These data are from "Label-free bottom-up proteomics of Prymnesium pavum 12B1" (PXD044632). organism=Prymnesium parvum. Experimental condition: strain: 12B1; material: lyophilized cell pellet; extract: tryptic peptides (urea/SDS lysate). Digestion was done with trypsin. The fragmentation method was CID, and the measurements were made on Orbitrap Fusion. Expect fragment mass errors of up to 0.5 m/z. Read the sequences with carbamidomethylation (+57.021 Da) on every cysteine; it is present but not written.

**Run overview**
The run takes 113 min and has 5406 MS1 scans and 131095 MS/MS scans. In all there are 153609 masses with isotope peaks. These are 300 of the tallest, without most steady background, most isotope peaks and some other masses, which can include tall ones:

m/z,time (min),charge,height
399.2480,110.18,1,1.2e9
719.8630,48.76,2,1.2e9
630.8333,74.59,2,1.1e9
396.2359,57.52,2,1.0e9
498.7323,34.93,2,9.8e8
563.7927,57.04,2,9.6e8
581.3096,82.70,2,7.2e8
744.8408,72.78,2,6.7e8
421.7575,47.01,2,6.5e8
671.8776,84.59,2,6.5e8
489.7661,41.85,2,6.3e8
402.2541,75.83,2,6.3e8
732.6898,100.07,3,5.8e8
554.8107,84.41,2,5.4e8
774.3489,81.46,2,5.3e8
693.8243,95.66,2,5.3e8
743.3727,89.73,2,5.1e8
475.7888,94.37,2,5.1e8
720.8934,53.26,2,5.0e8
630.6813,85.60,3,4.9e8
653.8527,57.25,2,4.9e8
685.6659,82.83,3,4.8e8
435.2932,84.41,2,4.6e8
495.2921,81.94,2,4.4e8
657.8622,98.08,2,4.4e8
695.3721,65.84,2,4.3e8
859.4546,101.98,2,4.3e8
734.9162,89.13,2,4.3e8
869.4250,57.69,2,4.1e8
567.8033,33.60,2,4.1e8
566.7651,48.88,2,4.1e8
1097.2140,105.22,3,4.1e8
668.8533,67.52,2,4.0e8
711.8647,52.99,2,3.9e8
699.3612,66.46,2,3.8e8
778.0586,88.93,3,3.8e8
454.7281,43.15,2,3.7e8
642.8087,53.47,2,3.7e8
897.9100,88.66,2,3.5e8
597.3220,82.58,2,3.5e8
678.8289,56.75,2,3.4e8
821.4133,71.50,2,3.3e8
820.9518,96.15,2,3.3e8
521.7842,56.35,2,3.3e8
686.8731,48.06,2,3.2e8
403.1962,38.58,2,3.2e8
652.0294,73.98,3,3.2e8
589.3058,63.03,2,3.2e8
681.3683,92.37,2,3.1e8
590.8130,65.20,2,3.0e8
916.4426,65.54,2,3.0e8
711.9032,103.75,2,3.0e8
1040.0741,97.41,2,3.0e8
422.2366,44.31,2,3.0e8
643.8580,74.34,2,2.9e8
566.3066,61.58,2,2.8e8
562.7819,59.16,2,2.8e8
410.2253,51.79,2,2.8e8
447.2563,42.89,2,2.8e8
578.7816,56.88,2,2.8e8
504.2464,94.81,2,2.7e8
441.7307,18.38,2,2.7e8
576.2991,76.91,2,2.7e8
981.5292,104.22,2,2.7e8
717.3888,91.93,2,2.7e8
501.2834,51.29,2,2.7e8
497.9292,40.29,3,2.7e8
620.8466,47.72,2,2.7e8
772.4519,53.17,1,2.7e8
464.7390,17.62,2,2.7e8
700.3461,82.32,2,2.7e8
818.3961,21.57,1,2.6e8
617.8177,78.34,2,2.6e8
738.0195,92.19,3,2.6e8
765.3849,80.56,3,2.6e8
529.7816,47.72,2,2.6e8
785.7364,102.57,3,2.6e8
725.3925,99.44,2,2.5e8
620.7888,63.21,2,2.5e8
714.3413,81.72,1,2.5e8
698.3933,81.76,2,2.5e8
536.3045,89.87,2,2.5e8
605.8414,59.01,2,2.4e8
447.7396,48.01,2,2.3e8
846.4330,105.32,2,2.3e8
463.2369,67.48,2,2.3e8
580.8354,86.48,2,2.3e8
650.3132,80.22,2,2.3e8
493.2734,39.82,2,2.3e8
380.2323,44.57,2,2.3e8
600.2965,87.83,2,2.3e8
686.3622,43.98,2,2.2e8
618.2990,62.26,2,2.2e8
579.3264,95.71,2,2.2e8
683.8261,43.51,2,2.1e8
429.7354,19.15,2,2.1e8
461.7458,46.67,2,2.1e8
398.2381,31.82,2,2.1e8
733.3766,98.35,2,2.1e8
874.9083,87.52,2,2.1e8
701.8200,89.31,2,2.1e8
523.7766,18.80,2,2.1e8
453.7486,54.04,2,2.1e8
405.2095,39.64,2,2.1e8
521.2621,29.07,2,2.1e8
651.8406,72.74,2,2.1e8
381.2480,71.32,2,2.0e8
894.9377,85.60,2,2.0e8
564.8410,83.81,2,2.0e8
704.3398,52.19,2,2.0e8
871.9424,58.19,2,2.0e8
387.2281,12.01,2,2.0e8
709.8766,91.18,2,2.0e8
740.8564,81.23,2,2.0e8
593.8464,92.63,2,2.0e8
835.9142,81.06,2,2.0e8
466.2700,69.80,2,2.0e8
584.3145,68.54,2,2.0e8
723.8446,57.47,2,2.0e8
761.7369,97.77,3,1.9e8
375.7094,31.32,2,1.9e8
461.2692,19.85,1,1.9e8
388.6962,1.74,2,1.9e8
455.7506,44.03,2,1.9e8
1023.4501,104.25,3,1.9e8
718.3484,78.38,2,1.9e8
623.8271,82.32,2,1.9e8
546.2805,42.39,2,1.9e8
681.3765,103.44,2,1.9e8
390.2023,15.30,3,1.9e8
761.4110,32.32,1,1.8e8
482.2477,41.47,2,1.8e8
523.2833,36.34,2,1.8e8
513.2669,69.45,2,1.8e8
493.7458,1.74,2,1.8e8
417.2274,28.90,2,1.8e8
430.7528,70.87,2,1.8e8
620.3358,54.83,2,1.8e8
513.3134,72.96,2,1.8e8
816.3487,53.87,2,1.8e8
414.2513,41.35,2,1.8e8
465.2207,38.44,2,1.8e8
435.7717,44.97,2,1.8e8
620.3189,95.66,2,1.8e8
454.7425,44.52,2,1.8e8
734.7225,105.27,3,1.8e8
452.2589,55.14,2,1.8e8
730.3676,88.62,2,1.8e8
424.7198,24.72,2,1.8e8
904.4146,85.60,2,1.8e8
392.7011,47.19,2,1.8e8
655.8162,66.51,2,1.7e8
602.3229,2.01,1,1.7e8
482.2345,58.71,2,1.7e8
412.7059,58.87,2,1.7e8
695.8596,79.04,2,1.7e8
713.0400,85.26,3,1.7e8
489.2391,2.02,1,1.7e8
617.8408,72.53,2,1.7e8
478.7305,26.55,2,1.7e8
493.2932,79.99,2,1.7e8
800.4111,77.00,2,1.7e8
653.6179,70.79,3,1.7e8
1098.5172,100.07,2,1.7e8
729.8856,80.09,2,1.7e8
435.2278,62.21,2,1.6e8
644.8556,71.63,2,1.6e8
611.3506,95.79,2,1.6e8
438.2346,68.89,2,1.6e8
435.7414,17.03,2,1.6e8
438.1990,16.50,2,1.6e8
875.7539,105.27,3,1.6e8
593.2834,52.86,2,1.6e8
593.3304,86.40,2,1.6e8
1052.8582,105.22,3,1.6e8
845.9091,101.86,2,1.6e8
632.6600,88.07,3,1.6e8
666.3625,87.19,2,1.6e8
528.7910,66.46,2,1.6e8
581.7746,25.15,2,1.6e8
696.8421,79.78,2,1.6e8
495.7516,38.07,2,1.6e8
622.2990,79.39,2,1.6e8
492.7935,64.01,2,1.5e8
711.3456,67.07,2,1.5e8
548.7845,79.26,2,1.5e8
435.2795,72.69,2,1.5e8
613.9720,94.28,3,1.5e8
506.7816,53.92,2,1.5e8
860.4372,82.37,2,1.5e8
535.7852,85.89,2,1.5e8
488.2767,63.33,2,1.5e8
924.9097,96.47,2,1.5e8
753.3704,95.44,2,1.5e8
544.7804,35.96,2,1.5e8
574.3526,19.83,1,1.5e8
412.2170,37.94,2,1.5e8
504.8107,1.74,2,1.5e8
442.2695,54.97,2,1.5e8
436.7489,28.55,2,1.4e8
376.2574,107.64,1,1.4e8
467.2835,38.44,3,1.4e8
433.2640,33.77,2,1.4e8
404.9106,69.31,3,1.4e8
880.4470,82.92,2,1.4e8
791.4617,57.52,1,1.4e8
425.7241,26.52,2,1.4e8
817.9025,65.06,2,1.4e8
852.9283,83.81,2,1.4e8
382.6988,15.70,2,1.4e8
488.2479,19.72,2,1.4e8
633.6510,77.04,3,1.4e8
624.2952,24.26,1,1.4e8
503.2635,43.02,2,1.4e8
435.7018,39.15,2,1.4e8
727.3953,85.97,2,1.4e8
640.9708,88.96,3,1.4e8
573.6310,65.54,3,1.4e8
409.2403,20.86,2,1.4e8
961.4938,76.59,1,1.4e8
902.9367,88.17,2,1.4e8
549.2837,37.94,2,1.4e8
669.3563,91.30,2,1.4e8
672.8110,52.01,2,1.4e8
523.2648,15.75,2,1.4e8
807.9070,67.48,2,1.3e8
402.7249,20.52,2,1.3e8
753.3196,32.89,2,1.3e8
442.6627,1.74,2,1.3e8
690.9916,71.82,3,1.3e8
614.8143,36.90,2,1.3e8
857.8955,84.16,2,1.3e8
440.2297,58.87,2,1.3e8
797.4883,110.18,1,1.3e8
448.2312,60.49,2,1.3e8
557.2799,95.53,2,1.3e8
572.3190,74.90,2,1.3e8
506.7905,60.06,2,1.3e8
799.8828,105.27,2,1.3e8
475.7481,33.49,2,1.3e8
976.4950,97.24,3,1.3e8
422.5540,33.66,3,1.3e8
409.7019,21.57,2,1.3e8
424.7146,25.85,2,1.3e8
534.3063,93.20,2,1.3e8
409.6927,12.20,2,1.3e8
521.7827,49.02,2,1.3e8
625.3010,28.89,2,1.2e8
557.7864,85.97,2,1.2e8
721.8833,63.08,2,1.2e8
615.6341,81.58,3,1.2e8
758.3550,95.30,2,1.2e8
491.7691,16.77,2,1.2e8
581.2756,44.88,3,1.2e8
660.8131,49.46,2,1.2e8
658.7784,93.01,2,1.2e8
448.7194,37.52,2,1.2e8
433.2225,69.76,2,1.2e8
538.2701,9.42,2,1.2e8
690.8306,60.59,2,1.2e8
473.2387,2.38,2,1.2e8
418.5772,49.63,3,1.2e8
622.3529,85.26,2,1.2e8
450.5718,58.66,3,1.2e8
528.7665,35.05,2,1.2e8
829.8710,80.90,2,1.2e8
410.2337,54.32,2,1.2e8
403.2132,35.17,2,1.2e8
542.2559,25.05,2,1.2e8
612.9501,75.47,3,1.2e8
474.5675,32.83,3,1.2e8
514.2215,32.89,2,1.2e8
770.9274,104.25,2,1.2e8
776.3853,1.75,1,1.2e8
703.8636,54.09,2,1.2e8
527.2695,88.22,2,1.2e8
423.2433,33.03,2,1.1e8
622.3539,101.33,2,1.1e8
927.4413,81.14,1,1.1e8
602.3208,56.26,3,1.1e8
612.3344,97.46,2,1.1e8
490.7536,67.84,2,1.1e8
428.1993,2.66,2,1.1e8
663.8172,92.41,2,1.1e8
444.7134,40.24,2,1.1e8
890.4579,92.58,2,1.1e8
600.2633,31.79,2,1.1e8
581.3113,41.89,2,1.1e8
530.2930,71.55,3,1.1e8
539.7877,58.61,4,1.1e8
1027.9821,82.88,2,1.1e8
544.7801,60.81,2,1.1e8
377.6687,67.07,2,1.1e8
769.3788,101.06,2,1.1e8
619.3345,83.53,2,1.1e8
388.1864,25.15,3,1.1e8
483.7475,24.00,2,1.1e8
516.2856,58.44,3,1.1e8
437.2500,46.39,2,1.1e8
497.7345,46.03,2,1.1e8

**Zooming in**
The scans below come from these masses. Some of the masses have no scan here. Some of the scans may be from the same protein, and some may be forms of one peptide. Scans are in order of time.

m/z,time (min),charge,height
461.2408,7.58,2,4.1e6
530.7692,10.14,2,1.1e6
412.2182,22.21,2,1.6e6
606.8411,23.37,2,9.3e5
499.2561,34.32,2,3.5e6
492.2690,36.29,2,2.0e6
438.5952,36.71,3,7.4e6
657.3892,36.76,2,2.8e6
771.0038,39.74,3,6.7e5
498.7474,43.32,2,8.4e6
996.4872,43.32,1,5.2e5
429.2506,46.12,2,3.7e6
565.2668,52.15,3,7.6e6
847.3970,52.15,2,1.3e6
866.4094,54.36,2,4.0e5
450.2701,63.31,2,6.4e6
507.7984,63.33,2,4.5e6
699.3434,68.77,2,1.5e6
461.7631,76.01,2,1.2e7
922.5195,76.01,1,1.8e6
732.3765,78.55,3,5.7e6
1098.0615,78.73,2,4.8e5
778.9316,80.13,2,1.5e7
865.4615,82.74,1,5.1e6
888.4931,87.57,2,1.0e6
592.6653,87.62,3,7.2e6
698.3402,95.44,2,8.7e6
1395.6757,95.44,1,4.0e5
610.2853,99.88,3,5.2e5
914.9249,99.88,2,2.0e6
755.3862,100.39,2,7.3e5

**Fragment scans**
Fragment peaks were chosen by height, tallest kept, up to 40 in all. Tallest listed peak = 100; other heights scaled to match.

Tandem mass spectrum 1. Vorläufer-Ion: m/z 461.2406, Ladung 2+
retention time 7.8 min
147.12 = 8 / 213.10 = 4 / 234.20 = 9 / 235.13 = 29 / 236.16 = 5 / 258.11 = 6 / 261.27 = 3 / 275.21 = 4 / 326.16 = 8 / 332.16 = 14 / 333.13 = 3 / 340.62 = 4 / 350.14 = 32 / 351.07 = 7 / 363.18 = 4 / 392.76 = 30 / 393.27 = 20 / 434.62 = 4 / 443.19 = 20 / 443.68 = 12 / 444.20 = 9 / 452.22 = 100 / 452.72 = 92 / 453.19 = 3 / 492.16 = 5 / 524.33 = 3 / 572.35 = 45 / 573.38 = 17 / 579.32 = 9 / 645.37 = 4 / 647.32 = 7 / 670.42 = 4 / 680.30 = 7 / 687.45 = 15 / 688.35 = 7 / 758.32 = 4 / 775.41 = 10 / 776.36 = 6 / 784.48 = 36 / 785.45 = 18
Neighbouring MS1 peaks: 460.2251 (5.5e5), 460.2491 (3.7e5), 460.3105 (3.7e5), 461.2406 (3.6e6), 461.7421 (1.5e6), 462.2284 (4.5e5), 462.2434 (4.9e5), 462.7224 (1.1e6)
Suggested sequence: HPDPTVQK 0.99
Source protein: V-type proton ATPase subunit H (AB1Y20_004978, A0AB34J4X6)
What each peak is:
m/z 452.22: prec-H2O++
m/z 572.35: y5
m/z 784.48: y7
m/z 350.14: b3
m/z 392.76: y7++
m/z 235.13: b2
m/z 785.45: y7 isotope
m/z 573.38: y5 isotope
m/z 687.45: y6
m/z 332.16: b3-H2O
m/z 775.41: b7
m/z 147.12: y1
m/z 351.07: b3 isotope
m/z 688.35: y6 isotope
m/z 647.32: b6
m/z 258.11: y2-NH3
m/z 776.36: b7 isotope
m/z 275.21: y2
m/z 670.42: y6-NH3
m/z 758.32: b7-NH3

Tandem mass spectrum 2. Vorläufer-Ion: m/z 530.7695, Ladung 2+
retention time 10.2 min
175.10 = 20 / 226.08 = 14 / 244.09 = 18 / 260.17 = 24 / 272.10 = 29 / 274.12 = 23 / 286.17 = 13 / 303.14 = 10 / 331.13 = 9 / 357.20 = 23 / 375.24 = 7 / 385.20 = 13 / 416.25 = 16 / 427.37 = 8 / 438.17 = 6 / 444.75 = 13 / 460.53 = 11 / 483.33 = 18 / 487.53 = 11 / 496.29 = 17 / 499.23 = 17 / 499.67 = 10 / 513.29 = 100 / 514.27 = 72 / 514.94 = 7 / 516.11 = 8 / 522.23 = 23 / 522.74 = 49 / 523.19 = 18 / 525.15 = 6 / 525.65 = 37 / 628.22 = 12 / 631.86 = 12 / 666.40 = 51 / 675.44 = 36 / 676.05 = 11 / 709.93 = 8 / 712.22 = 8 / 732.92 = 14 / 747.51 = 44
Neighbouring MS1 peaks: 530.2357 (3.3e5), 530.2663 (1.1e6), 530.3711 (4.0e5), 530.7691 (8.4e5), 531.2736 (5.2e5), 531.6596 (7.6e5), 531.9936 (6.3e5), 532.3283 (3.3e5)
Suggested sequence: RSSESEIPR 0.80; else another sequence or form 0.20
Source protein: TIR domain-containing protein (AB1Y20_004417, A0AB34IWB5), if the peptide is right
What each peak is:
m/z 514.27: y4
m/z 522.74: prec-NH3++
m/z 272.10: y2
m/z 274.12: b5++
m/z 175.10: y1
m/z 244.09: b2
m/z 496.29: y4-H2O
m/z 226.08: b2-H2O
m/z 385.20: y3
m/z 303.14: a3
m/z 331.13: b3

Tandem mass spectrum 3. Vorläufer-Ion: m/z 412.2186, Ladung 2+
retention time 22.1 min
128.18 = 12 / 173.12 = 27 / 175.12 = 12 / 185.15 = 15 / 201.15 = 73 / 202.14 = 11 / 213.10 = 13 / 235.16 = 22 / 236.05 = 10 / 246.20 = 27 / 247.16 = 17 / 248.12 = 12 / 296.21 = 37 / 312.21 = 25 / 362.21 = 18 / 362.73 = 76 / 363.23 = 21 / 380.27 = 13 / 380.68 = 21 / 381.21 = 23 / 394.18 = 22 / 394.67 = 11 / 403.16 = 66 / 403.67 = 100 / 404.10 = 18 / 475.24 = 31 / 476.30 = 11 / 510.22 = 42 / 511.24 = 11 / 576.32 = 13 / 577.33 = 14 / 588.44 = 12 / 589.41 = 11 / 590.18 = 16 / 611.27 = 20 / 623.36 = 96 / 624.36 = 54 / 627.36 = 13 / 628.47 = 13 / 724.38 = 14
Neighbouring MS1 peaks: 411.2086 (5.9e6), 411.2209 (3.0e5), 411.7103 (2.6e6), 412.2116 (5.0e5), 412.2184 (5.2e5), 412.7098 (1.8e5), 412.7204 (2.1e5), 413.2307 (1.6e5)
Suggested sequence: VTLSTM[+15.9949]R 0.95
Source protein: V-type proton ATPase subunit H (AB1Y20_004978, A0AB34J4X6)
What each peak is:
m/z 403.67: prec-H2O++
m/z 623.36: y5
m/z 362.73: y6++
m/z 201.15: b2
m/z 510.22: y4
m/z 296.21: b3-H2O
m/z 173.12: a2
m/z 312.21: y5++
m/z 724.38: y6
m/z 175.12: y1
m/z 511.24: y4 isotope

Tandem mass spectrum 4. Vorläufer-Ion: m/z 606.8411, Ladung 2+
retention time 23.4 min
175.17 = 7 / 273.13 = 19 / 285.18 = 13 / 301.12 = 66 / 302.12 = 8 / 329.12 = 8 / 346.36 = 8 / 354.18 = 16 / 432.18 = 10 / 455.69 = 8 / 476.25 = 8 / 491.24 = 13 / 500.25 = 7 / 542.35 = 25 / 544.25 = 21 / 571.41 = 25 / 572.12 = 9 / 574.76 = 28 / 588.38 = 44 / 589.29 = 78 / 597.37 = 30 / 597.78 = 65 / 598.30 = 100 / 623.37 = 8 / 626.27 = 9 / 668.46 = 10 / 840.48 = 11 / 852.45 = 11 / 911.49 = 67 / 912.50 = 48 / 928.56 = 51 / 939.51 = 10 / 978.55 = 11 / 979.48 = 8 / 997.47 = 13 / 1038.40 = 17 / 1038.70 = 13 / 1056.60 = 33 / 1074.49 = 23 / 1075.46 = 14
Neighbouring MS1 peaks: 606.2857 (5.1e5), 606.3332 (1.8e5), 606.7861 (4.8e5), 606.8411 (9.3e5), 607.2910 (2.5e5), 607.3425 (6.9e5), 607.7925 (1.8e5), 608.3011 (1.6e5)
Suggested sequence: RQPLQSAASVR 0.99
Source protein: Uncharacterized protein (AB1Y20_020306, A0AB34JT88)
What each peak is:
m/z 911.49: y9-NH3 or a9
m/z 597.78: prec-H2O++
m/z 928.56: y9
m/z 1056.60: y10
m/z 354.18: a3
m/z 1038.70: b10
m/z 285.18: b2
m/z 852.45: b8
m/z 939.51: b9
m/z 432.18: y4
m/z 455.69: y9-H2O++
m/z 623.37: b5
m/z 175.17: y1

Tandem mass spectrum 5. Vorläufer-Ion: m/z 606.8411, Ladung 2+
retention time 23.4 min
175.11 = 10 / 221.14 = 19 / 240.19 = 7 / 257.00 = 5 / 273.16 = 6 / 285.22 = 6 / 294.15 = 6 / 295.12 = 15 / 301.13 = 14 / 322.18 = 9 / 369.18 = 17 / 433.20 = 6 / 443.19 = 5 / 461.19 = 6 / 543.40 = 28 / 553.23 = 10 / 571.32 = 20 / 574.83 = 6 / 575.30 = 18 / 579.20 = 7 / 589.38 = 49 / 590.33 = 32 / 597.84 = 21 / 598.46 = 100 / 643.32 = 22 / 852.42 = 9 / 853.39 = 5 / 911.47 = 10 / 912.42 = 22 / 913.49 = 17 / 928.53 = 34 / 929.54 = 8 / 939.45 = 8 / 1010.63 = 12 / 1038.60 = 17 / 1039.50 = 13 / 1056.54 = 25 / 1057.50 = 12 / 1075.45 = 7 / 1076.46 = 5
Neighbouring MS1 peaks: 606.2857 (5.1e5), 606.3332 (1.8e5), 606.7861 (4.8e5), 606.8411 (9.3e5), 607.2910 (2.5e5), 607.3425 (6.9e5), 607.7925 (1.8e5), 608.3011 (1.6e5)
The same precursor as scan 4 and at about the same time. Recurring here: scan 4's b2, b8, b9, b10, y1, y9 and y10.
Suggested sequence: RQPLQSAASVR 0.99
Source protein: Uncharacterized protein (AB1Y20_020306, A0AB34JT88)
What each peak is:
m/z 928.53: y9
m/z 590.33: y6
m/z 1056.54: y10
m/z 597.84: prec-H2O++
m/z 1038.60: b10
m/z 1039.50: b10 isotope
m/z 1057.50: y10 isotope
m/z 175.11: y1
m/z 911.47: y9-NH3 or a9
m/z 852.42: b8
m/z 929.54: y9 isotope
m/z 939.45: b9
m/z 285.22: b2
m/z 853.39: b8 isotope

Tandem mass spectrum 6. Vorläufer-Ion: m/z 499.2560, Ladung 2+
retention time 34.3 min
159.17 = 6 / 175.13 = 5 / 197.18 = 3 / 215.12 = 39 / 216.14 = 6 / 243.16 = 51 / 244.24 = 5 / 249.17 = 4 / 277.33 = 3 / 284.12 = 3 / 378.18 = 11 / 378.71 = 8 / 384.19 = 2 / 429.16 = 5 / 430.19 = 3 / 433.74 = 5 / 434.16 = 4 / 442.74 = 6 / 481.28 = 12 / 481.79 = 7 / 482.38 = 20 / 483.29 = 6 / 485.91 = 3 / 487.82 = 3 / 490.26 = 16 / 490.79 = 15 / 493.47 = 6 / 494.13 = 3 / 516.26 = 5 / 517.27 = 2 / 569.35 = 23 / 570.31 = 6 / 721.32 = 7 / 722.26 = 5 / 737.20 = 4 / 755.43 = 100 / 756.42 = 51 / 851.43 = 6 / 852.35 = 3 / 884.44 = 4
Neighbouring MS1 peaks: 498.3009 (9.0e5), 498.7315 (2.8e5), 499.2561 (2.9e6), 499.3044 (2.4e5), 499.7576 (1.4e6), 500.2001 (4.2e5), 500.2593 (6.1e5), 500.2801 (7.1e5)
Suggested sequence: LEWSPTHK 0.99
Source protein: V-type proton ATPase subunit H (AB1Y20_004978, A0AB34J4X6)
What each peak is:
m/z 755.43: y6
m/z 243.16: b2
m/z 756.42: y6 isotope
m/z 215.12: a2
m/z 569.35: y5
m/z 482.38: y4
m/z 490.26: prec-H2O++
m/z 378.18: y6++
m/z 483.29: y4 isotope
m/z 570.31: y5 isotope
m/z 159.17: imm. W
m/z 851.43: b7
m/z 442.74: y7++
m/z 429.16: b3
m/z 516.26: b4
m/z 884.44: y7
m/z 852.35: b7 isotope
m/z 284.12: y2
m/z 517.27: b4 isotope

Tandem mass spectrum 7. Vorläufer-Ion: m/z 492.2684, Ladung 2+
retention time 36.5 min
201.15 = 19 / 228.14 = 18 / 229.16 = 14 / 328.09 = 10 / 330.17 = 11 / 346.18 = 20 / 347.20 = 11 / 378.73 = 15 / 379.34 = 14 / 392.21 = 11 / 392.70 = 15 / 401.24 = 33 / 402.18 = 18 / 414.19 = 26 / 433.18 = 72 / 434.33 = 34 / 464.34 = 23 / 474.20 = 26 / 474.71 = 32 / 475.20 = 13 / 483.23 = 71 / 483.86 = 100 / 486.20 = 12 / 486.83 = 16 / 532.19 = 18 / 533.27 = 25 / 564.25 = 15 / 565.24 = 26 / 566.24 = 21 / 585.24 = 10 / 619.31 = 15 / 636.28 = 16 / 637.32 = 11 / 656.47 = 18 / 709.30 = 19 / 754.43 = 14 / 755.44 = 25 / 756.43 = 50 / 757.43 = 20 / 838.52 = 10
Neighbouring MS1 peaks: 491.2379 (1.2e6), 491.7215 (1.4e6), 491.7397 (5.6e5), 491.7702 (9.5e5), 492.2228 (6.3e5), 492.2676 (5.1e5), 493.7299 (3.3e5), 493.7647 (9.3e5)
Suggested sequence: GVAHVELMK 0.99
Source protein: V-type proton ATPase subunit H (AB1Y20_004978, A0AB34J4X6)
What each peak is:
m/z 483.23: prec-H2O++
m/z 756.43: y6
m/z 464.34: b5
m/z 757.43: y6 isotope
m/z 228.14: b3
m/z 378.73: y6++
m/z 619.31: y5

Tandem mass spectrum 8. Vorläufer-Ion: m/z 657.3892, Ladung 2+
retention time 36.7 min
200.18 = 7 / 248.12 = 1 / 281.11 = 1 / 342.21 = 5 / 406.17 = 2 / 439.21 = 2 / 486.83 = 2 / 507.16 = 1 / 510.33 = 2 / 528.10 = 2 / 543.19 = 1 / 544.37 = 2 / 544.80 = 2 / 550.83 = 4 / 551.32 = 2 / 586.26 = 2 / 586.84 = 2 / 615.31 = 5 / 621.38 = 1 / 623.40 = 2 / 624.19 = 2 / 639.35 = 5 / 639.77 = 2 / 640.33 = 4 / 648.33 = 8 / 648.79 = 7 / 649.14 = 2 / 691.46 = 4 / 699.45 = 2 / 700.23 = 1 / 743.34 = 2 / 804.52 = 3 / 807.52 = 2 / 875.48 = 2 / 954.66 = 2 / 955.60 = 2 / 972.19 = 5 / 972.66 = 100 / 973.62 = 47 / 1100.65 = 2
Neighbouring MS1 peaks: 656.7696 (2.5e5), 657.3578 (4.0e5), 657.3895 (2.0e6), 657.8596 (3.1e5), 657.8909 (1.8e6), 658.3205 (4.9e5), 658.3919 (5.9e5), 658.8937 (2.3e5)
Suggested sequence: AAAKPALALTTGTK 0.99
Source protein: RRM domain-containing protein (AB1Y20_016262, A0AB34IC98)
What each peak is:
m/z 972.66: y10
m/z 973.62: y10 isotope
m/z 648.33: prec-H2O++
m/z 342.21: b4
m/z 691.46: y7
m/z 550.83: y11++
m/z 804.52: y8
m/z 623.40: b7
m/z 807.52: b9
m/z 954.66: y10-H2O
m/z 875.48: y9
m/z 510.33: b6
m/z 248.12: y2

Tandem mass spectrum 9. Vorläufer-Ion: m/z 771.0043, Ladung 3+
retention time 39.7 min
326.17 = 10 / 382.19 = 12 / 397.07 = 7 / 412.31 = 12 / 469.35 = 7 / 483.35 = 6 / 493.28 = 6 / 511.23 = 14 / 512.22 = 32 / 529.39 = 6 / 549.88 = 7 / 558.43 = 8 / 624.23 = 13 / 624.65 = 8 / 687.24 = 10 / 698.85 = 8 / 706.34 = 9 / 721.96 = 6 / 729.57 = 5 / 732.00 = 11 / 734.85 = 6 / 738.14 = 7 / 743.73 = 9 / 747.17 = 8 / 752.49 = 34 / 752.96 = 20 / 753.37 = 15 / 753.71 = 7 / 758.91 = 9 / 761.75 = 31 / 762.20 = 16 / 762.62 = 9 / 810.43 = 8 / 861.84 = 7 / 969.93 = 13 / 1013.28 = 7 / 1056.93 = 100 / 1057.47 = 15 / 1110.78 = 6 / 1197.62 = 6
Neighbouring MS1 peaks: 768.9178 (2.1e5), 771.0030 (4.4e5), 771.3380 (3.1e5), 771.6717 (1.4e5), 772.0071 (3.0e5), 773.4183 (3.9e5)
Suggested sequence: VVSSSEDNYSEEEEEEPKPK 0.90
Source protein: Glycosyltransferase 2-like domain-containing protein (AB1Y20_015540, A0AB34JXH2)
What each peak is:
m/z 1056.93: y18++
m/z 969.93: y16++
m/z 747.17: y12++
m/z 1013.28: y17++
m/z 469.35: y4
m/z 861.84: y14++
m/z 493.28: y8++
m/z 1197.62: b11

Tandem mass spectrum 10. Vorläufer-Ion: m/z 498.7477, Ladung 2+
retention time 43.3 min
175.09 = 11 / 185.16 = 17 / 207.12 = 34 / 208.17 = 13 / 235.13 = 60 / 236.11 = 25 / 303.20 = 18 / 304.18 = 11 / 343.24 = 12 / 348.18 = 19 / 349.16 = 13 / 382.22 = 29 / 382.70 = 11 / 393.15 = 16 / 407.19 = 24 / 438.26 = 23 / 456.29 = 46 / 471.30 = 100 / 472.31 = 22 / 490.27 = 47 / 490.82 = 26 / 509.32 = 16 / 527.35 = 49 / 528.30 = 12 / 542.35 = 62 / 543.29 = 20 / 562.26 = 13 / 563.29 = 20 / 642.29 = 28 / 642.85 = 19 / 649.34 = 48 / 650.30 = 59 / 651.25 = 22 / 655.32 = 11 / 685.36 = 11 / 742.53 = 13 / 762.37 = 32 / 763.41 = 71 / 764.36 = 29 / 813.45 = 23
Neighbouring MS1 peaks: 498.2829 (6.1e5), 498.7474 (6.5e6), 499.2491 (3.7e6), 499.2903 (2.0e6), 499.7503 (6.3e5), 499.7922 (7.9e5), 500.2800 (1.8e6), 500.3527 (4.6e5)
Suggested sequence: YALSCVQR 0.99
Source protein: V-type proton ATPase subunit H (AB1Y20_004978, A0AB34J4X6)
What each peak is:
m/z 235.13: b2
m/z 649.34: y5
m/z 207.12: a2
m/z 762.37: y6
m/z 348.18: b3
m/z 303.20: y2
m/z 562.26: y4
m/z 175.09: y1

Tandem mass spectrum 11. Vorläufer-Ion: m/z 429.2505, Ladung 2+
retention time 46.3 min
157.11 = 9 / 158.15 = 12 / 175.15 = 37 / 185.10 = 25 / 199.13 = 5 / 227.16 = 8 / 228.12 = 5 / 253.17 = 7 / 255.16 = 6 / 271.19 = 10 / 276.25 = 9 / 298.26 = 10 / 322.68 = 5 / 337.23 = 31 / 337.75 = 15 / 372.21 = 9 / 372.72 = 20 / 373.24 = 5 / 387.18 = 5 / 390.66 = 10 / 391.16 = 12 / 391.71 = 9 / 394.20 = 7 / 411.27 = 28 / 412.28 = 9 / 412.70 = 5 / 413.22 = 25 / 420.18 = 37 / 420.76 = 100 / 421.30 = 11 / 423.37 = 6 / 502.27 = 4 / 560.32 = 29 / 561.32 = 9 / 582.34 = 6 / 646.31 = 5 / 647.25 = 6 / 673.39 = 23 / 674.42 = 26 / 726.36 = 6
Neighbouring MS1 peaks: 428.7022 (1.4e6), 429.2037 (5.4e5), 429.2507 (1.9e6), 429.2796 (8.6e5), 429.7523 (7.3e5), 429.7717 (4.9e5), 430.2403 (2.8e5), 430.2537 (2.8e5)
Suggested sequence: LALFHTR 0.99
Source protein: V-type proton ATPase subunit H (AB1Y20_004978, A0AB34J4X6)
What each peak is:
m/z 175.15: y1
m/z 420.18: prec-H2O++
m/z 337.23: y5++
m/z 560.32: y4
m/z 413.22: y3
m/z 185.10: b2
m/z 673.39: y5
m/z 372.72: y6++
m/z 158.15: y1-NH3
m/z 298.26: b3
m/z 276.25: y2
m/z 561.32: y4 isotope
m/z 157.11: a2 or y1-H2O
m/z 726.36: y6-H2O
m/z 582.34: b5

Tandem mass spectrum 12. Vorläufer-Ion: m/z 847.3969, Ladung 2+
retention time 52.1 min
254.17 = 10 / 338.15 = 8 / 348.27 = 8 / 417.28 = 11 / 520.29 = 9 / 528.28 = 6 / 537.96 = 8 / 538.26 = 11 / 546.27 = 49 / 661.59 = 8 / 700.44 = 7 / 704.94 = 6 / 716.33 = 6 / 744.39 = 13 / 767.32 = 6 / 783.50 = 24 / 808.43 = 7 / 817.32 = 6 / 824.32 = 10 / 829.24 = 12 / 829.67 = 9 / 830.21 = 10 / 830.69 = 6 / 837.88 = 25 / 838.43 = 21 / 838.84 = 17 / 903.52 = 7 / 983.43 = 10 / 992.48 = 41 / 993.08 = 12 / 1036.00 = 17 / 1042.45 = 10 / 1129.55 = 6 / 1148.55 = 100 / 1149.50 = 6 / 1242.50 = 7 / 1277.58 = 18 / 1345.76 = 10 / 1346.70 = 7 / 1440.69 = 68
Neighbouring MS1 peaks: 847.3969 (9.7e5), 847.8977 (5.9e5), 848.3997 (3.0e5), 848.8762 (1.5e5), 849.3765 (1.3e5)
Suggested sequence: PRPTLSSMYDENGAR 0.99
Source protein: RRM domain-containing protein (AB1Y20_016262, A0AB34IC98)
What each peak is:
m/z 1148.55: b10
m/z 1440.69: y13
m/z 546.27: y5
m/z 838.43: prec-H2O++
m/z 1277.58: b11
m/z 417.28: y4
m/z 254.17: b2
m/z 824.32: y7
m/z 1042.45: y9
m/z 1242.50: y11
m/z 528.28: y5-H2O
m/z 1129.55: y10
m/z 1149.50: b10 isotope

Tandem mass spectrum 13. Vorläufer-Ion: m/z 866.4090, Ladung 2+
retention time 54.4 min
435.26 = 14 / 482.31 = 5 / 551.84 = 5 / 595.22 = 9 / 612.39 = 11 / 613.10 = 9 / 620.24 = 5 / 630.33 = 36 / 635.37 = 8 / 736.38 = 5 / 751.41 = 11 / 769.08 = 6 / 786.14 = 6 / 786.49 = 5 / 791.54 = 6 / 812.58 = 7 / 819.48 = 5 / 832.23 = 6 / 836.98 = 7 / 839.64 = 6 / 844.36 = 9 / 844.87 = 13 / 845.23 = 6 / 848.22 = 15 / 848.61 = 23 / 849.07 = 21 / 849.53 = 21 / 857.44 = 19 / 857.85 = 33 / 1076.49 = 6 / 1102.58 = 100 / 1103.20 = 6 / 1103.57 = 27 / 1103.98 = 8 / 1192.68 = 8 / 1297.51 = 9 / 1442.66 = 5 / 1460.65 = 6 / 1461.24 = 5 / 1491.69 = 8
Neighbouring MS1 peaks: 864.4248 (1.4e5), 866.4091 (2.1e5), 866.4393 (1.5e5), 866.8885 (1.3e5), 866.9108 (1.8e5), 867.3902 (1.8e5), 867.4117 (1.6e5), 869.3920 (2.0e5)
Suggested sequence: LQDDGTPPEGSTVYPR 0.90
Source protein: Uncharacterized protein (AB1Y20_020306, A0AB34JT88)
What each peak is:
m/z 1102.58: y10
m/z 630.33: b6
m/z 857.85: prec-H2O++
m/z 435.26: y3
m/z 612.39: b6-H2O
m/z 1297.51: b13
m/z 635.37: y5
m/z 1460.65: b14
m/z 1442.66: b14-H2O
m/z 551.84: y10++

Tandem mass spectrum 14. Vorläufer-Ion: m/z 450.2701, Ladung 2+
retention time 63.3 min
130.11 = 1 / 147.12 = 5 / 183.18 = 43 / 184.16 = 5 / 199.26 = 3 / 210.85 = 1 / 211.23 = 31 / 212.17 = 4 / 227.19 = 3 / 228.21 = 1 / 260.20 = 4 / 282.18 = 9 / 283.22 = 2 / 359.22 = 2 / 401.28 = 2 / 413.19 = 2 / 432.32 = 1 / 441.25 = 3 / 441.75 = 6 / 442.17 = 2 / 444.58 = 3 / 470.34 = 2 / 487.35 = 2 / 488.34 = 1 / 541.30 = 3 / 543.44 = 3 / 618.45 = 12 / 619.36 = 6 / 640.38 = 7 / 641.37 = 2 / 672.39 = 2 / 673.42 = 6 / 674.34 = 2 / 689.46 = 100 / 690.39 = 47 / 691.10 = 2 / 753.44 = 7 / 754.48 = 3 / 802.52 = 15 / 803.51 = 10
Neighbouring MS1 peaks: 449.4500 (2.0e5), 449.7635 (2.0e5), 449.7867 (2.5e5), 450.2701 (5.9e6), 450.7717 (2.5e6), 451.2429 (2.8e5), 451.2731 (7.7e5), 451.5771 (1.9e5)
Suggested sequence: PLAMQVLK 0.99
Source protein: V-type proton ATPase subunit H (AB1Y20_004978, A0AB34J4X6)
What each peak is:
m/z 689.46: y6
m/z 690.39: y6 isotope
m/z 183.18: a2
m/z 211.23: b2
m/z 802.52: y7
m/z 618.45: y5
m/z 282.18: b3
m/z 753.44: b7
m/z 640.38: b6
m/z 619.36: y5 isotope
m/z 147.12: y1
m/z 260.20: y2
m/z 541.30: b5
m/z 754.48: b7 isotope
m/z 441.25: prec-H2O++
m/z 487.35: y4
m/z 672.39: y6-NH3
m/z 359.22: y3
m/z 470.34: y4-NH3
m/z 641.37: b6 isotope

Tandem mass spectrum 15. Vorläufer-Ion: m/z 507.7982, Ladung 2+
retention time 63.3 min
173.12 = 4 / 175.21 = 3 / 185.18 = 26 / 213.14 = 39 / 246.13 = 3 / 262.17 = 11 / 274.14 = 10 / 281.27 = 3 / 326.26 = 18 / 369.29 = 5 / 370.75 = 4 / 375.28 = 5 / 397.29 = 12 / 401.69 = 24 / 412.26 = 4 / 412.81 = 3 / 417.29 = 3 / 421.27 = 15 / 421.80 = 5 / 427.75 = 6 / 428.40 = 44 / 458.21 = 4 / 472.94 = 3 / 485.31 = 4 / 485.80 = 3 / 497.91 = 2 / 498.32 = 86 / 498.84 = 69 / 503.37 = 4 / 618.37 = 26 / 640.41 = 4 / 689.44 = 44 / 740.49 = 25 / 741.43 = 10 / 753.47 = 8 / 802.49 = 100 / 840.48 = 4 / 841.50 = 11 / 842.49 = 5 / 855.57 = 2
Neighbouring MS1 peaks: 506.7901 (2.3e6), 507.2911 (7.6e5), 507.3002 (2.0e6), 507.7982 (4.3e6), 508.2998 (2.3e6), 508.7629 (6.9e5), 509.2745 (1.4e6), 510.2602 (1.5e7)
Suggested sequence: VLLADQLSR 0.99
Source protein: Uncharacterized protein (AB1Y20_018156, A0AB34JNH8)
What each peak is:
m/z 802.49: y7
m/z 498.32: prec-H2O++
m/z 689.44: y6
m/z 213.14: b2
m/z 185.18: a2
m/z 618.37: y5
m/z 401.69: y7++
m/z 326.26: b3
m/z 397.29: b4
m/z 262.17: y2
m/z 753.47: b7
m/z 375.28: y3
m/z 369.29: a4
m/z 840.48: b8
m/z 485.31: y4-H2O
m/z 458.21: y8++
m/z 640.41: b6
m/z 503.37: y4
m/z 175.21: y1

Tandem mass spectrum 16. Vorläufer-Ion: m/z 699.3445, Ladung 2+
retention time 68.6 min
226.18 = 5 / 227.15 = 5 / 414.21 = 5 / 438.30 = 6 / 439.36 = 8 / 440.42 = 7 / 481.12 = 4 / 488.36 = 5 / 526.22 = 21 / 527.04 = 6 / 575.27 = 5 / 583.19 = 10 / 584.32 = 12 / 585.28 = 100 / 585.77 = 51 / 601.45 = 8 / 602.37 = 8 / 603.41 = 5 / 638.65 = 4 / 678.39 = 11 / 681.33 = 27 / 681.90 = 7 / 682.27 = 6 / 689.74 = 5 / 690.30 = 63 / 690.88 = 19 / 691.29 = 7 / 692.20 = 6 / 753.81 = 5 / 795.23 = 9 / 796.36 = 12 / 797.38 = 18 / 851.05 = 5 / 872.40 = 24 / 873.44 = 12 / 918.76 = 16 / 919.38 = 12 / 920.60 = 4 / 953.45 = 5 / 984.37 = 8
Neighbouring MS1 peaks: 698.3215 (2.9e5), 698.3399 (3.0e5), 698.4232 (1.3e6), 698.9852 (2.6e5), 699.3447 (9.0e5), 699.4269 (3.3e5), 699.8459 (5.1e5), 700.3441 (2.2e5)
Suggested sequence: not identified

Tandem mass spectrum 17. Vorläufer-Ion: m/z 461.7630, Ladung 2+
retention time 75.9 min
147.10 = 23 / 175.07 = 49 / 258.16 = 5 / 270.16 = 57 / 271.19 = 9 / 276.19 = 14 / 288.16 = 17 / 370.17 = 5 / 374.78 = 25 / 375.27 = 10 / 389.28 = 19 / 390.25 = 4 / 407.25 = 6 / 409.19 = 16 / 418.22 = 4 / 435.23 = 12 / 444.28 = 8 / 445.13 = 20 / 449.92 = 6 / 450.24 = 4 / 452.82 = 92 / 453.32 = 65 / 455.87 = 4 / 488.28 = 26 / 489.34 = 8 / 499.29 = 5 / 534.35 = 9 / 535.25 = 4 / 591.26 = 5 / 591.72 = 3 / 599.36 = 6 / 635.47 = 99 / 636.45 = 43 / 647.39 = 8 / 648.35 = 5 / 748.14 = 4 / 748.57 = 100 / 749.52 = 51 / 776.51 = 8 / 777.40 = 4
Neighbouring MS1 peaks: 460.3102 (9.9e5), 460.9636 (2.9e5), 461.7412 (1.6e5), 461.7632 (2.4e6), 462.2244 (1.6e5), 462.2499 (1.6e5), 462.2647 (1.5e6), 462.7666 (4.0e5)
Suggested sequence: SSLFVLEK 0.99
Source protein: V-type proton ATPase subunit H (AB1Y20_004978, A0AB34J4X6)
What each peak is:
m/z 748.57: y6
m/z 635.47: y5
m/z 452.82: prec-H2O++
m/z 270.16: b3-H2O
m/z 749.52: y6 isotope
m/z 175.07: b2
m/z 636.45: y5 isotope
m/z 488.28: y4
m/z 374.78: y6++
m/z 147.10: y1 or a2
m/z 389.28: y3
m/z 288.16: b3
m/z 276.19: y2
m/z 435.23: b4
m/z 534.35: b5
m/z 489.34: y4 isotope
m/z 776.51: b7
m/z 647.39: b6
m/z 407.25: a4
m/z 258.16: y2-H2O
m/z 535.25: b5 isotope
m/z 390.25: y3 isotope
m/z 777.40: b7 isotope

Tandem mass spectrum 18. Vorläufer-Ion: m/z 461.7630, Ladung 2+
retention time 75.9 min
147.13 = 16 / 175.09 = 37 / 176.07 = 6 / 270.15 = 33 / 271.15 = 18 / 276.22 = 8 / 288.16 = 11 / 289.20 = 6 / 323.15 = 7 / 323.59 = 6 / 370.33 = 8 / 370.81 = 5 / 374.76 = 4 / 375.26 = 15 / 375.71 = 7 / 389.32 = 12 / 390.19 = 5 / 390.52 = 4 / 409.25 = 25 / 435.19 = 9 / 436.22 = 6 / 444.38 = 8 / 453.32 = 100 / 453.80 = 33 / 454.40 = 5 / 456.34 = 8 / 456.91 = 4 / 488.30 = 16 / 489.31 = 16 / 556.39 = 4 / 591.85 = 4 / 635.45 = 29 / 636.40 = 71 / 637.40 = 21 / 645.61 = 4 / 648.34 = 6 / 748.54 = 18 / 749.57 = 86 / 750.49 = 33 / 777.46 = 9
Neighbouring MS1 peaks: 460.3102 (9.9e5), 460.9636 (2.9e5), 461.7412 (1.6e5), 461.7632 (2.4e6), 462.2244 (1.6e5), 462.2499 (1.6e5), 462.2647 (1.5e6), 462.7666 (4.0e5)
The same precursor as scan 17 and at about the same time. Shared peaks include scan 17's b3, b4, y2, y3, y4, y5, y6 and y6++.
Suggested sequence: SSLFVLEK 0.99
Source protein: V-type proton ATPase subunit H (AB1Y20_004978, A0AB34J4X6)
What each peak is:
m/z 175.09: b2
m/z 270.15: b3-H2O
m/z 635.45: y5
m/z 409.25: y7-H2O++
m/z 748.54: y6
m/z 147.13: y1 or a2
m/z 488.30: y4
m/z 389.32: y3
m/z 288.16: b3
m/z 435.19: b4
m/z 276.22: y2
m/z 374.76: y6++

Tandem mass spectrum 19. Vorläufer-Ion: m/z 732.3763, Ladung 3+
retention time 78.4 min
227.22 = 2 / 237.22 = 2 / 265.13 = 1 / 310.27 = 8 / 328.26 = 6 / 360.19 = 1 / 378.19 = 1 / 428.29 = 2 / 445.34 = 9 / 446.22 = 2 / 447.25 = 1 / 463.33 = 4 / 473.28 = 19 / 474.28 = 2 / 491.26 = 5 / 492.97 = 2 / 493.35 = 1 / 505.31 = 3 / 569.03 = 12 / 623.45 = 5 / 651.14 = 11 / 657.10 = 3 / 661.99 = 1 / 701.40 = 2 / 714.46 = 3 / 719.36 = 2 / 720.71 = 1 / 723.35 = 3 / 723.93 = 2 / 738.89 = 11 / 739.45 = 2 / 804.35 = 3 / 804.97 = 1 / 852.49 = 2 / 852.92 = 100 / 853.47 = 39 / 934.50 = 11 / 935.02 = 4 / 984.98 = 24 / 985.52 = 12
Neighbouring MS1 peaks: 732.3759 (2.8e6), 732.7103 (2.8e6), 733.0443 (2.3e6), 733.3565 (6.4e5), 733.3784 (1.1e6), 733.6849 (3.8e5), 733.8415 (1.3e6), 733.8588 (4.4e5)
Suggested sequence: LLTYPMPPASDGHAQQVLTR 0.90
Source protein: V-type proton ATPase subunit H (AB1Y20_004978, A0AB34J4X6)
What each peak is:
m/z 852.92: y16++
m/z 984.98: y18++
m/z 473.28: b4-H2O
m/z 569.03: y16+++
m/z 934.50: y17++ or y8-H2O
m/z 738.89: y14++
m/z 651.14: y18-H2O+++
m/z 310.27: b3-H2O
m/z 328.26: b3
m/z 491.26: b4
m/z 623.45: y17+++
m/z 463.33: a4
m/z 657.10: y18+++
m/z 804.35: y15++
m/z 505.31: y9++
m/z 227.22: b2
m/z 428.29: y12+++
m/z 719.36: b6
m/z 474.28: b4-H2O isotope

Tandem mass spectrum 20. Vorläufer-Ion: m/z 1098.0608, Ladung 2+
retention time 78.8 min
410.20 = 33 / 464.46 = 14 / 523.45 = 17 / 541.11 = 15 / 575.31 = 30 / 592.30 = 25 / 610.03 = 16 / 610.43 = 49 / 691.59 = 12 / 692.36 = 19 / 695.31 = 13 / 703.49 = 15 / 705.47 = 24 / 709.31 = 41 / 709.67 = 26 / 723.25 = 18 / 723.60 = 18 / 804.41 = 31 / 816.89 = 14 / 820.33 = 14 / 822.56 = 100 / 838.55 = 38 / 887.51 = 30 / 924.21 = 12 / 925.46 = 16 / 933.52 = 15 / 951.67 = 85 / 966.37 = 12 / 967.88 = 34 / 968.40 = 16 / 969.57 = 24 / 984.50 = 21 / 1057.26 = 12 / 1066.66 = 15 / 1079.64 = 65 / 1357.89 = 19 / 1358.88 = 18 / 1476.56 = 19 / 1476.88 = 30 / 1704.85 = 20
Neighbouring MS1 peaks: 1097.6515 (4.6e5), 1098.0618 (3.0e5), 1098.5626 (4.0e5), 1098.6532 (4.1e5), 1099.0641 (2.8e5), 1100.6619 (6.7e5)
Suggested sequence: LLTYPMPPASDGHAQQVLTR 0.90
Source protein: V-type proton ATPase subunit H (AB1Y20_004978, A0AB34J4X6)
What each peak is:
m/z 804.41: y15++
m/z 1476.88: y14
m/z 984.50: b9
m/z 1704.85: y16
m/z 925.46: y17-H2O++
m/z 966.37: b9-H2O

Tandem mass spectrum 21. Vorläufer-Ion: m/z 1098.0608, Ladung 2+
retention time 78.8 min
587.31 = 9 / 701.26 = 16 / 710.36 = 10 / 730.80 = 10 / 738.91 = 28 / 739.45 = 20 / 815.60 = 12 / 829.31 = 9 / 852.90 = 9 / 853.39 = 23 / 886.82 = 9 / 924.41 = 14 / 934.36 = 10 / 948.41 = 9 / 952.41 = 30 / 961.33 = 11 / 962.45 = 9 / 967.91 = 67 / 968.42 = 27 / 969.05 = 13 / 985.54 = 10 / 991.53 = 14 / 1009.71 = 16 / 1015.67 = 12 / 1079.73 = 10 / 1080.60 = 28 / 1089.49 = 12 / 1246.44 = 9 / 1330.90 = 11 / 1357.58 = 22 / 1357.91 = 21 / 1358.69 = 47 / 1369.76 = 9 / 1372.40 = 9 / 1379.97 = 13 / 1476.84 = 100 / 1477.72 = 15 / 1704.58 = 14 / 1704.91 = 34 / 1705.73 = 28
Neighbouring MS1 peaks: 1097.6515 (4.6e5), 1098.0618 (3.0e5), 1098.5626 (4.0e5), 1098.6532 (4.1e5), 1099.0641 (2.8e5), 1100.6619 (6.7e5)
Suggested sequence: LLTYPMPPASDGHAQQVLTR 0.90
Source protein: V-type proton ATPase subunit H (AB1Y20_004978, A0AB34J4X6)
What each peak is:
m/z 1476.84: y14
m/z 1704.91: y16
m/z 952.41: y8
m/z 738.91: y14++
m/z 1705.73: y16 isotope
m/z 853.39: y16++
m/z 1009.71: y9
m/z 701.26: b6-H2O
m/z 1477.72: y14 isotope
m/z 991.53: y9-H2O
m/z 1379.97: y13
m/z 815.60: y7

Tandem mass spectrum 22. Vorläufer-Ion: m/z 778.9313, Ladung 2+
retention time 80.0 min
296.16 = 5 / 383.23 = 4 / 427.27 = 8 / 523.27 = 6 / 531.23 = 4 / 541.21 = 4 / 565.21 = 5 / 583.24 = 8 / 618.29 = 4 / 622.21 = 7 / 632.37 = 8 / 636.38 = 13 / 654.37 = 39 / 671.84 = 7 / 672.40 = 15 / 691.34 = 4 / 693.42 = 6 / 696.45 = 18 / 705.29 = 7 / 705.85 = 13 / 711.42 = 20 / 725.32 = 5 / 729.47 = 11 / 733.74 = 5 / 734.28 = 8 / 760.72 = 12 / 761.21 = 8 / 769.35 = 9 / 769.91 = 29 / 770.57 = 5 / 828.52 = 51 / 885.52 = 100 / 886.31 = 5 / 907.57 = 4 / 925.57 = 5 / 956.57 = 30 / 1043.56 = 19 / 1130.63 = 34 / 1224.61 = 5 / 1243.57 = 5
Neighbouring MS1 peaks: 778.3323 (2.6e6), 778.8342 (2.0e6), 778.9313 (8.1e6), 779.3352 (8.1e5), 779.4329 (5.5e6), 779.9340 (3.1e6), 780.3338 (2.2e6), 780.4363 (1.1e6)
Suggested sequence: LTVLSSAGPVTDAVAR 0.99
Source protein: RRM domain-containing protein (AB1Y20_016262, A0AB34IC98)
What each peak is:
m/z 885.52: y9
m/z 828.52: y8
m/z 654.37: b7-H2O
m/z 1130.63: y12
m/z 956.57: y10
m/z 769.91: prec-H2O++
m/z 711.42: b8-H2O
m/z 1043.56: y11
m/z 672.40: b7
m/z 729.47: b8
m/z 632.37: y6
m/z 427.27: b4
m/z 583.24: b6-H2O
m/z 671.84: y14++
m/z 925.57: b10
m/z 1243.57: y13
m/z 296.16: b3-H2O
m/z 531.23: y5
m/z 907.57: b10-H2O

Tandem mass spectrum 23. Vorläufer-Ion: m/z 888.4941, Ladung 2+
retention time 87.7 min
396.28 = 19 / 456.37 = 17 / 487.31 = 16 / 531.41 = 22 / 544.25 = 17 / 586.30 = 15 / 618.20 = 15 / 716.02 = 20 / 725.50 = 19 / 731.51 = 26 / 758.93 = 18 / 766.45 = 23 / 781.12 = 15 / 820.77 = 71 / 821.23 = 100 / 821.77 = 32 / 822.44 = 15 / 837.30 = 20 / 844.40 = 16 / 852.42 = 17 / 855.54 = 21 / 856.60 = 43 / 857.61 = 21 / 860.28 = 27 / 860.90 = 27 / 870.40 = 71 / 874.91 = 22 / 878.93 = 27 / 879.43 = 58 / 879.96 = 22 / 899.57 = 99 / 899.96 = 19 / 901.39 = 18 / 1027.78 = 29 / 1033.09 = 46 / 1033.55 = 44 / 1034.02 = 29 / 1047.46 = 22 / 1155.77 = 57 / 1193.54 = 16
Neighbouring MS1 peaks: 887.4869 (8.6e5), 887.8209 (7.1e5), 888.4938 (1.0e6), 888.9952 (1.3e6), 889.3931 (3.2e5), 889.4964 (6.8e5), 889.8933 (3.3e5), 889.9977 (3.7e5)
Suggested sequence: LMTQFGAKPLAMQVLK 0.99
Source protein: V-type proton ATPase subunit H (AB1Y20_004978, A0AB34J4X6)
What each peak is:
m/z 899.57: y8
m/z 879.43: prec-H2O++
m/z 1155.77: y11
m/z 1027.78: y9
m/z 731.51: b7-H2O
m/z 766.45: y14++
m/z 716.02: y13++
m/z 456.37: b4-H2O
m/z 487.31: y4
m/z 618.20: y5

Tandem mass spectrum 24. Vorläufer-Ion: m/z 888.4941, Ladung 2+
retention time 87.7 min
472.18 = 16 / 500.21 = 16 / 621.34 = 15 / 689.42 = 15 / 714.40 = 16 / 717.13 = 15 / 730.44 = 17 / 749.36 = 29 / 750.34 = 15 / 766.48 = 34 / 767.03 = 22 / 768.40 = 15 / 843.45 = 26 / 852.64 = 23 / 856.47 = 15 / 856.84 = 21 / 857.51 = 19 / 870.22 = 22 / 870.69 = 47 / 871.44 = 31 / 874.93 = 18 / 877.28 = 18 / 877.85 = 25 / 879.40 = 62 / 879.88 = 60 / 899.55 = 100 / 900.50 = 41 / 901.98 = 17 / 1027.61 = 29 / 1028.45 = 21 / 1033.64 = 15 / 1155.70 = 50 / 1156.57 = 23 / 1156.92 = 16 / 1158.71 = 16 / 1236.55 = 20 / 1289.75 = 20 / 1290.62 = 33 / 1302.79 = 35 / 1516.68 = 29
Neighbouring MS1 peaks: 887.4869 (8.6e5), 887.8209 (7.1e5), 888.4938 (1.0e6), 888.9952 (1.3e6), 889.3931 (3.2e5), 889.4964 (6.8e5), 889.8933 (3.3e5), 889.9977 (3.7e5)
Same precursor as scan 23 and at about the same time. Recurring here: that scan's y8, y9, y11 and y14++.
Suggested sequence: LMTQFGAKPLAMQVLK 0.99
Source protein: V-type proton ATPase subunit H (AB1Y20_004978, A0AB34J4X6)
What each peak is:
m/z 899.55: y8
m/z 879.40: prec-H2O++
m/z 1155.70: y11
m/z 900.50: y8 isotope
m/z 1302.79: y12
m/z 766.48: y14++
m/z 1027.61: y9
m/z 749.36: b7
m/z 1516.68: b14
m/z 1156.57: y11 isotope
m/z 1028.45: y9 isotope
m/z 1289.75: b12
m/z 1158.71: b11
m/z 750.34: b7 isotope
m/z 689.42: y6
m/z 621.34: b5

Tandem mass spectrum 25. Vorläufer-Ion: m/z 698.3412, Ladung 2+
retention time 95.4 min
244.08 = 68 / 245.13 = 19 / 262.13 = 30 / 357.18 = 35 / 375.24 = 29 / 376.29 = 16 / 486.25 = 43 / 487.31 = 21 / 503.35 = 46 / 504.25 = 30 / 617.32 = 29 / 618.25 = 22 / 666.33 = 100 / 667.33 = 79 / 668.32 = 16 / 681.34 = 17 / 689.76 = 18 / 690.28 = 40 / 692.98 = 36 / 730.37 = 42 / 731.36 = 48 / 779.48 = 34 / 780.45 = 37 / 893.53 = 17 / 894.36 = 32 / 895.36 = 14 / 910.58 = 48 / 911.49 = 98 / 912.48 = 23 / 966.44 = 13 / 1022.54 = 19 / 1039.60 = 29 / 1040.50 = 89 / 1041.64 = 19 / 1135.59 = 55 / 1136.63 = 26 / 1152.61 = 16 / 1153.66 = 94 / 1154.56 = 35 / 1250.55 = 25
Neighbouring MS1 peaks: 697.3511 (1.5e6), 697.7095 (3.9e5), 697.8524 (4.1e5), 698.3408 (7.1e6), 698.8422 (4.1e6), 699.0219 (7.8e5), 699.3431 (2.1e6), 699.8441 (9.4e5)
Suggested sequence: DQLEMIYQLDK 0.99
Source protein: V-type proton ATPase subunit H (AB1Y20_004978, A0AB34J4X6)
What each peak is:
m/z 666.33: y5
m/z 244.08: b2
m/z 910.58: y7
m/z 503.35: y4
m/z 486.25: b4
m/z 730.37: b6
m/z 357.18: b3
m/z 779.48: y6
m/z 262.13: y2
m/z 375.24: y3
m/z 1039.60: y8
m/z 617.32: b5
m/z 1022.54: y8-NH3
m/z 893.53: b7
m/z 1152.61: y9

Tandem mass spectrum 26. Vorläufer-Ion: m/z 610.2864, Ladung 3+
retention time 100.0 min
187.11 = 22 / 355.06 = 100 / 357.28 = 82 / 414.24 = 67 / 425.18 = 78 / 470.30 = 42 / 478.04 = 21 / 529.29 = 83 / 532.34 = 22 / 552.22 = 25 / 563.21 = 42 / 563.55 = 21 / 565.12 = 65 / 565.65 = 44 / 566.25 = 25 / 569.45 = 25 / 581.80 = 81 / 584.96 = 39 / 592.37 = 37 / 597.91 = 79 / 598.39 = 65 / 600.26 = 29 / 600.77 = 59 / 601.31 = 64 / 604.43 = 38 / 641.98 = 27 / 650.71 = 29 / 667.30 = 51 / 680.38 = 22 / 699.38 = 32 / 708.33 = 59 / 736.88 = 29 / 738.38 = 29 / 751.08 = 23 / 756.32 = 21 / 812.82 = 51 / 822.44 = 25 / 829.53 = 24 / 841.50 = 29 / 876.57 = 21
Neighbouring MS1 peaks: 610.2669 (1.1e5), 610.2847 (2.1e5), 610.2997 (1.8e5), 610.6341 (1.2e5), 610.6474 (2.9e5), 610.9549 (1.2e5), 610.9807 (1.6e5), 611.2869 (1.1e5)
Suggested sequence: SVLNYMTGFDTADPAAR 0.90
Source protein: Uncharacterized protein (AB1Y20_018156, A0AB34JNH8)
What each peak is:
m/z 529.29: y5
m/z 414.24: y4 or b4
m/z 565.12: b10++
m/z 604.43: prec-H2O+++
m/z 699.38: b13-H2O++ or y13-H2O++
m/z 600.26: y6
m/z 650.71: b12++
m/z 641.98: b12-H2O++
m/z 552.22: y11-H2O++
m/z 680.38: a6
m/z 187.11: b2

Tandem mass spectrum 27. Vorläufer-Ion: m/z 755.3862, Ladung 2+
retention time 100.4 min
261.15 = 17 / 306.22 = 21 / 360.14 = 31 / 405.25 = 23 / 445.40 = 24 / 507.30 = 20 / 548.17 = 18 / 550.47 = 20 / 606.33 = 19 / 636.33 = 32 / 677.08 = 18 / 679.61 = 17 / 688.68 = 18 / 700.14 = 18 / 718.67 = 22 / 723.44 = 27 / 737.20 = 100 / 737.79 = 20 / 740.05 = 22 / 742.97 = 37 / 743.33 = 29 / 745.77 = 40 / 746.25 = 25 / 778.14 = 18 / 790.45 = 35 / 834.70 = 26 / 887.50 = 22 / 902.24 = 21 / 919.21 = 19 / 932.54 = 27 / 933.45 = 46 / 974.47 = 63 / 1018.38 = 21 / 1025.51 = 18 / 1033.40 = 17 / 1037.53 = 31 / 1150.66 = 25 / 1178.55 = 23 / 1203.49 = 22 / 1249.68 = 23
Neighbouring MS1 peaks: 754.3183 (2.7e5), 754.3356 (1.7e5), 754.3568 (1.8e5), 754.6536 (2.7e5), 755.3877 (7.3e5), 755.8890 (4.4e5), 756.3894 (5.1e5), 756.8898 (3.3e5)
Suggested sequence: LM[+15.9949]VINWEYLNKA 0.99
Source protein: V-type proton ATPase subunit H (AB1Y20_004978, A0AB34J4X6)
What each peak is:
m/z 737.20: y6
m/z 360.14: b3
m/z 1037.53: y8
m/z 746.25: prec-H2O++
m/z 1150.66: y9
m/z 445.40: y4
m/z 1178.55: b9
m/z 1249.68: y10
m/z 902.24: b7
m/z 261.15: b2

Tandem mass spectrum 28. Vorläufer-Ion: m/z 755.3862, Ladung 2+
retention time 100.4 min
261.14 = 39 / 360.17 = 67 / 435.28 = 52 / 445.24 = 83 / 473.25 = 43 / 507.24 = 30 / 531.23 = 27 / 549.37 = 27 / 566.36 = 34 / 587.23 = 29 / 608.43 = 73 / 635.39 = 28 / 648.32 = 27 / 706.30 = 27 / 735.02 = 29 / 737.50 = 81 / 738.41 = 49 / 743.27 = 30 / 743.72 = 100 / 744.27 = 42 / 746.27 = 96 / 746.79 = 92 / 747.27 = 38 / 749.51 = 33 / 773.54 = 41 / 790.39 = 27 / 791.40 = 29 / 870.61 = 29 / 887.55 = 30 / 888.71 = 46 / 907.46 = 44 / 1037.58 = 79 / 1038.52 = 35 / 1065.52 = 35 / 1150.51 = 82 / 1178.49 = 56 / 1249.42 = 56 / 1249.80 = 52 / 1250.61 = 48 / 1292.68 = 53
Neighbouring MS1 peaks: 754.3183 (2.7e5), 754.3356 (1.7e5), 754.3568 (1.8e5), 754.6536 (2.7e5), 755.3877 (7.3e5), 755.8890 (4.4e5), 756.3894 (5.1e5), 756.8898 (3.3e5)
The same precursor as scan 27 and at about the same time. The peaks in common include that scan's b2, b3, b9, y4, y6, y8, y9 and y10.
Suggested sequence: LM[+15.9949]VINWEYLNKA 0.99
Source protein: V-type proton ATPase subunit H (AB1Y20_004978, A0AB34J4X6)
What each peak is:
m/z 746.27: prec-H2O++
m/z 445.24: y4
m/z 1150.51: y9
m/z 737.50: y6
m/z 1037.58: y8
m/z 608.43: y5
m/z 360.17: b3
m/z 1178.49: b9
m/z 1249.42: y10
m/z 1292.68: b10
m/z 738.41: y6 isotope
m/z 473.25: b4
m/z 773.54: b6
m/z 261.14: b2
m/z 1038.52: y8 isotope
m/z 1065.52: b8
m/z 587.23: b5

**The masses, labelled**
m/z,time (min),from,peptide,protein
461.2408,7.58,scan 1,HPDPTVQK,V-type proton ATPase subunit H (A0AB34J4X6)
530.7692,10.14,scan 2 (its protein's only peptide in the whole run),RSSESEIPR (uncertain),"TIR domain-containing protein (A0AB34IWB5), if the peptide is right (rests on one peptide)"
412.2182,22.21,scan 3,VTLSTM[+15.9949]R,V-type proton ATPase subunit H (A0AB34J4X6)
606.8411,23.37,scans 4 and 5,RQPLQSAASVR,Uncharacterized protein (A0AB34JT88)
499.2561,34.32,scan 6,LEWSPTHK,V-type proton ATPase subunit H (A0AB34J4X6)
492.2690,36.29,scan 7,GVAHVELMK,V-type proton ATPase subunit H (A0AB34J4X6)
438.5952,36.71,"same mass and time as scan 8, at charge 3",AAAKPALALTTGTK,RRM domain-containing protein (A0AB34IC98)
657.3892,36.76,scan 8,AAAKPALALTTGTK,RRM domain-containing protein (A0AB34IC98)
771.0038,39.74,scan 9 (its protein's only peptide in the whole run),VVSSSEDNYSEEEEEEPKPK,Glycosyltransferase 2-like domain-containing protein (A0AB34JXH2) (rests on one peptide)
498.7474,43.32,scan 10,YALSCVQR,V-type proton ATPase subunit H (A0AB34J4X6)
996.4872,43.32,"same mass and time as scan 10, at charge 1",YALSCVQR,V-type proton ATPase subunit H (A0AB34J4X6)
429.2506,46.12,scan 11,LALFHTR,V-type proton ATPase subunit H (A0AB34J4X6)
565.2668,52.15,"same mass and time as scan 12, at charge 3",PRPTLSSMYDENGAR,RRM domain-containing protein (A0AB34IC98)
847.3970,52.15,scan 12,PRPTLSSMYDENGAR,RRM domain-containing protein (A0AB34IC98)
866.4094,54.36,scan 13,LQDDGTPPEGSTVYPR,Uncharacterized protein (A0AB34JT88)
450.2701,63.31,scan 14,PLAMQVLK,V-type proton ATPase subunit H (A0AB34J4X6)
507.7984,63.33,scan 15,VLLADQLSR,Uncharacterized protein (A0AB34JNH8)
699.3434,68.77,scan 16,no label,-
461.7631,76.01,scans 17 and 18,SSLFVLEK,V-type proton ATPase subunit H (A0AB34J4X6)
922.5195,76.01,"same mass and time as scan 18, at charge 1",SSLFVLEK,V-type proton ATPase subunit H (A0AB34J4X6)
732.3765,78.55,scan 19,LLTYPMPPASDGHAQQVLTR,V-type proton ATPase subunit H (A0AB34J4X6)
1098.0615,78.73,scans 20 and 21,LLTYPMPPASDGHAQQVLTR,V-type proton ATPase subunit H (A0AB34J4X6)
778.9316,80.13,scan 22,LTVLSSAGPVTDAVAR,RRM domain-containing protein (A0AB34IC98)
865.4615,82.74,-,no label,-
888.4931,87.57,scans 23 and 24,LMTQFGAKPLAMQVLK,V-type proton ATPase subunit H (A0AB34J4X6)
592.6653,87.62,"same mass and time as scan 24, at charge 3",LMTQFGAKPLAMQVLK,V-type proton ATPase subunit H (A0AB34J4X6)
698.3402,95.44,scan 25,DQLEMIYQLDK,V-type proton ATPase subunit H (A0AB34J4X6)
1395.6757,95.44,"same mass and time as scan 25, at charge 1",DQLEMIYQLDK,V-type proton ATPase subunit H (A0AB34J4X6)
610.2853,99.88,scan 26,SVLNYMTGFDTADPAAR,Uncharacterized protein (A0AB34JNH8)
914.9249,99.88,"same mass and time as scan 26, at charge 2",SVLNYMTGFDTADPAAR,Uncharacterized protein (A0AB34JNH8)
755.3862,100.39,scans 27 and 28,LM[+15.9949]VINWEYLNKA,V-type proton ATPase subunit H (A0AB34J4X6)

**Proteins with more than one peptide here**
- Scans 1, 3, 6, 7, 10, 11, 14, 17, 18, 19, 20, 21, 23, 24, 25, 27 and 28: 12 peptides of V-type proton ATPase subunit H (AB1Y20_004978, A0AB34J4X6). These scans cover residues 38-48, 55-70, 127-134, 142-161, 279-285, 352-359 and 414-457 of its 457 residues.
- Scans 4, 5 and 13: 2 peptides of Uncharacterized protein (AB1Y20_020306, A0AB34JT88). These scans cover residues 155-165 and 198-213 of its 235 residues.
- Scans 8, 12 and 22: 3 peptides of RRM domain-containing protein (AB1Y20_016262, A0AB34IC98). These scans cover residues 104-132 and 197-212 of its 290 residues.
- Scans 15 and 26: 2 peptides of Uncharacterized protein (AB1Y20_018156, A0AB34JNH8). These scans cover residues 24-40 and 98-106 of its 248 residues.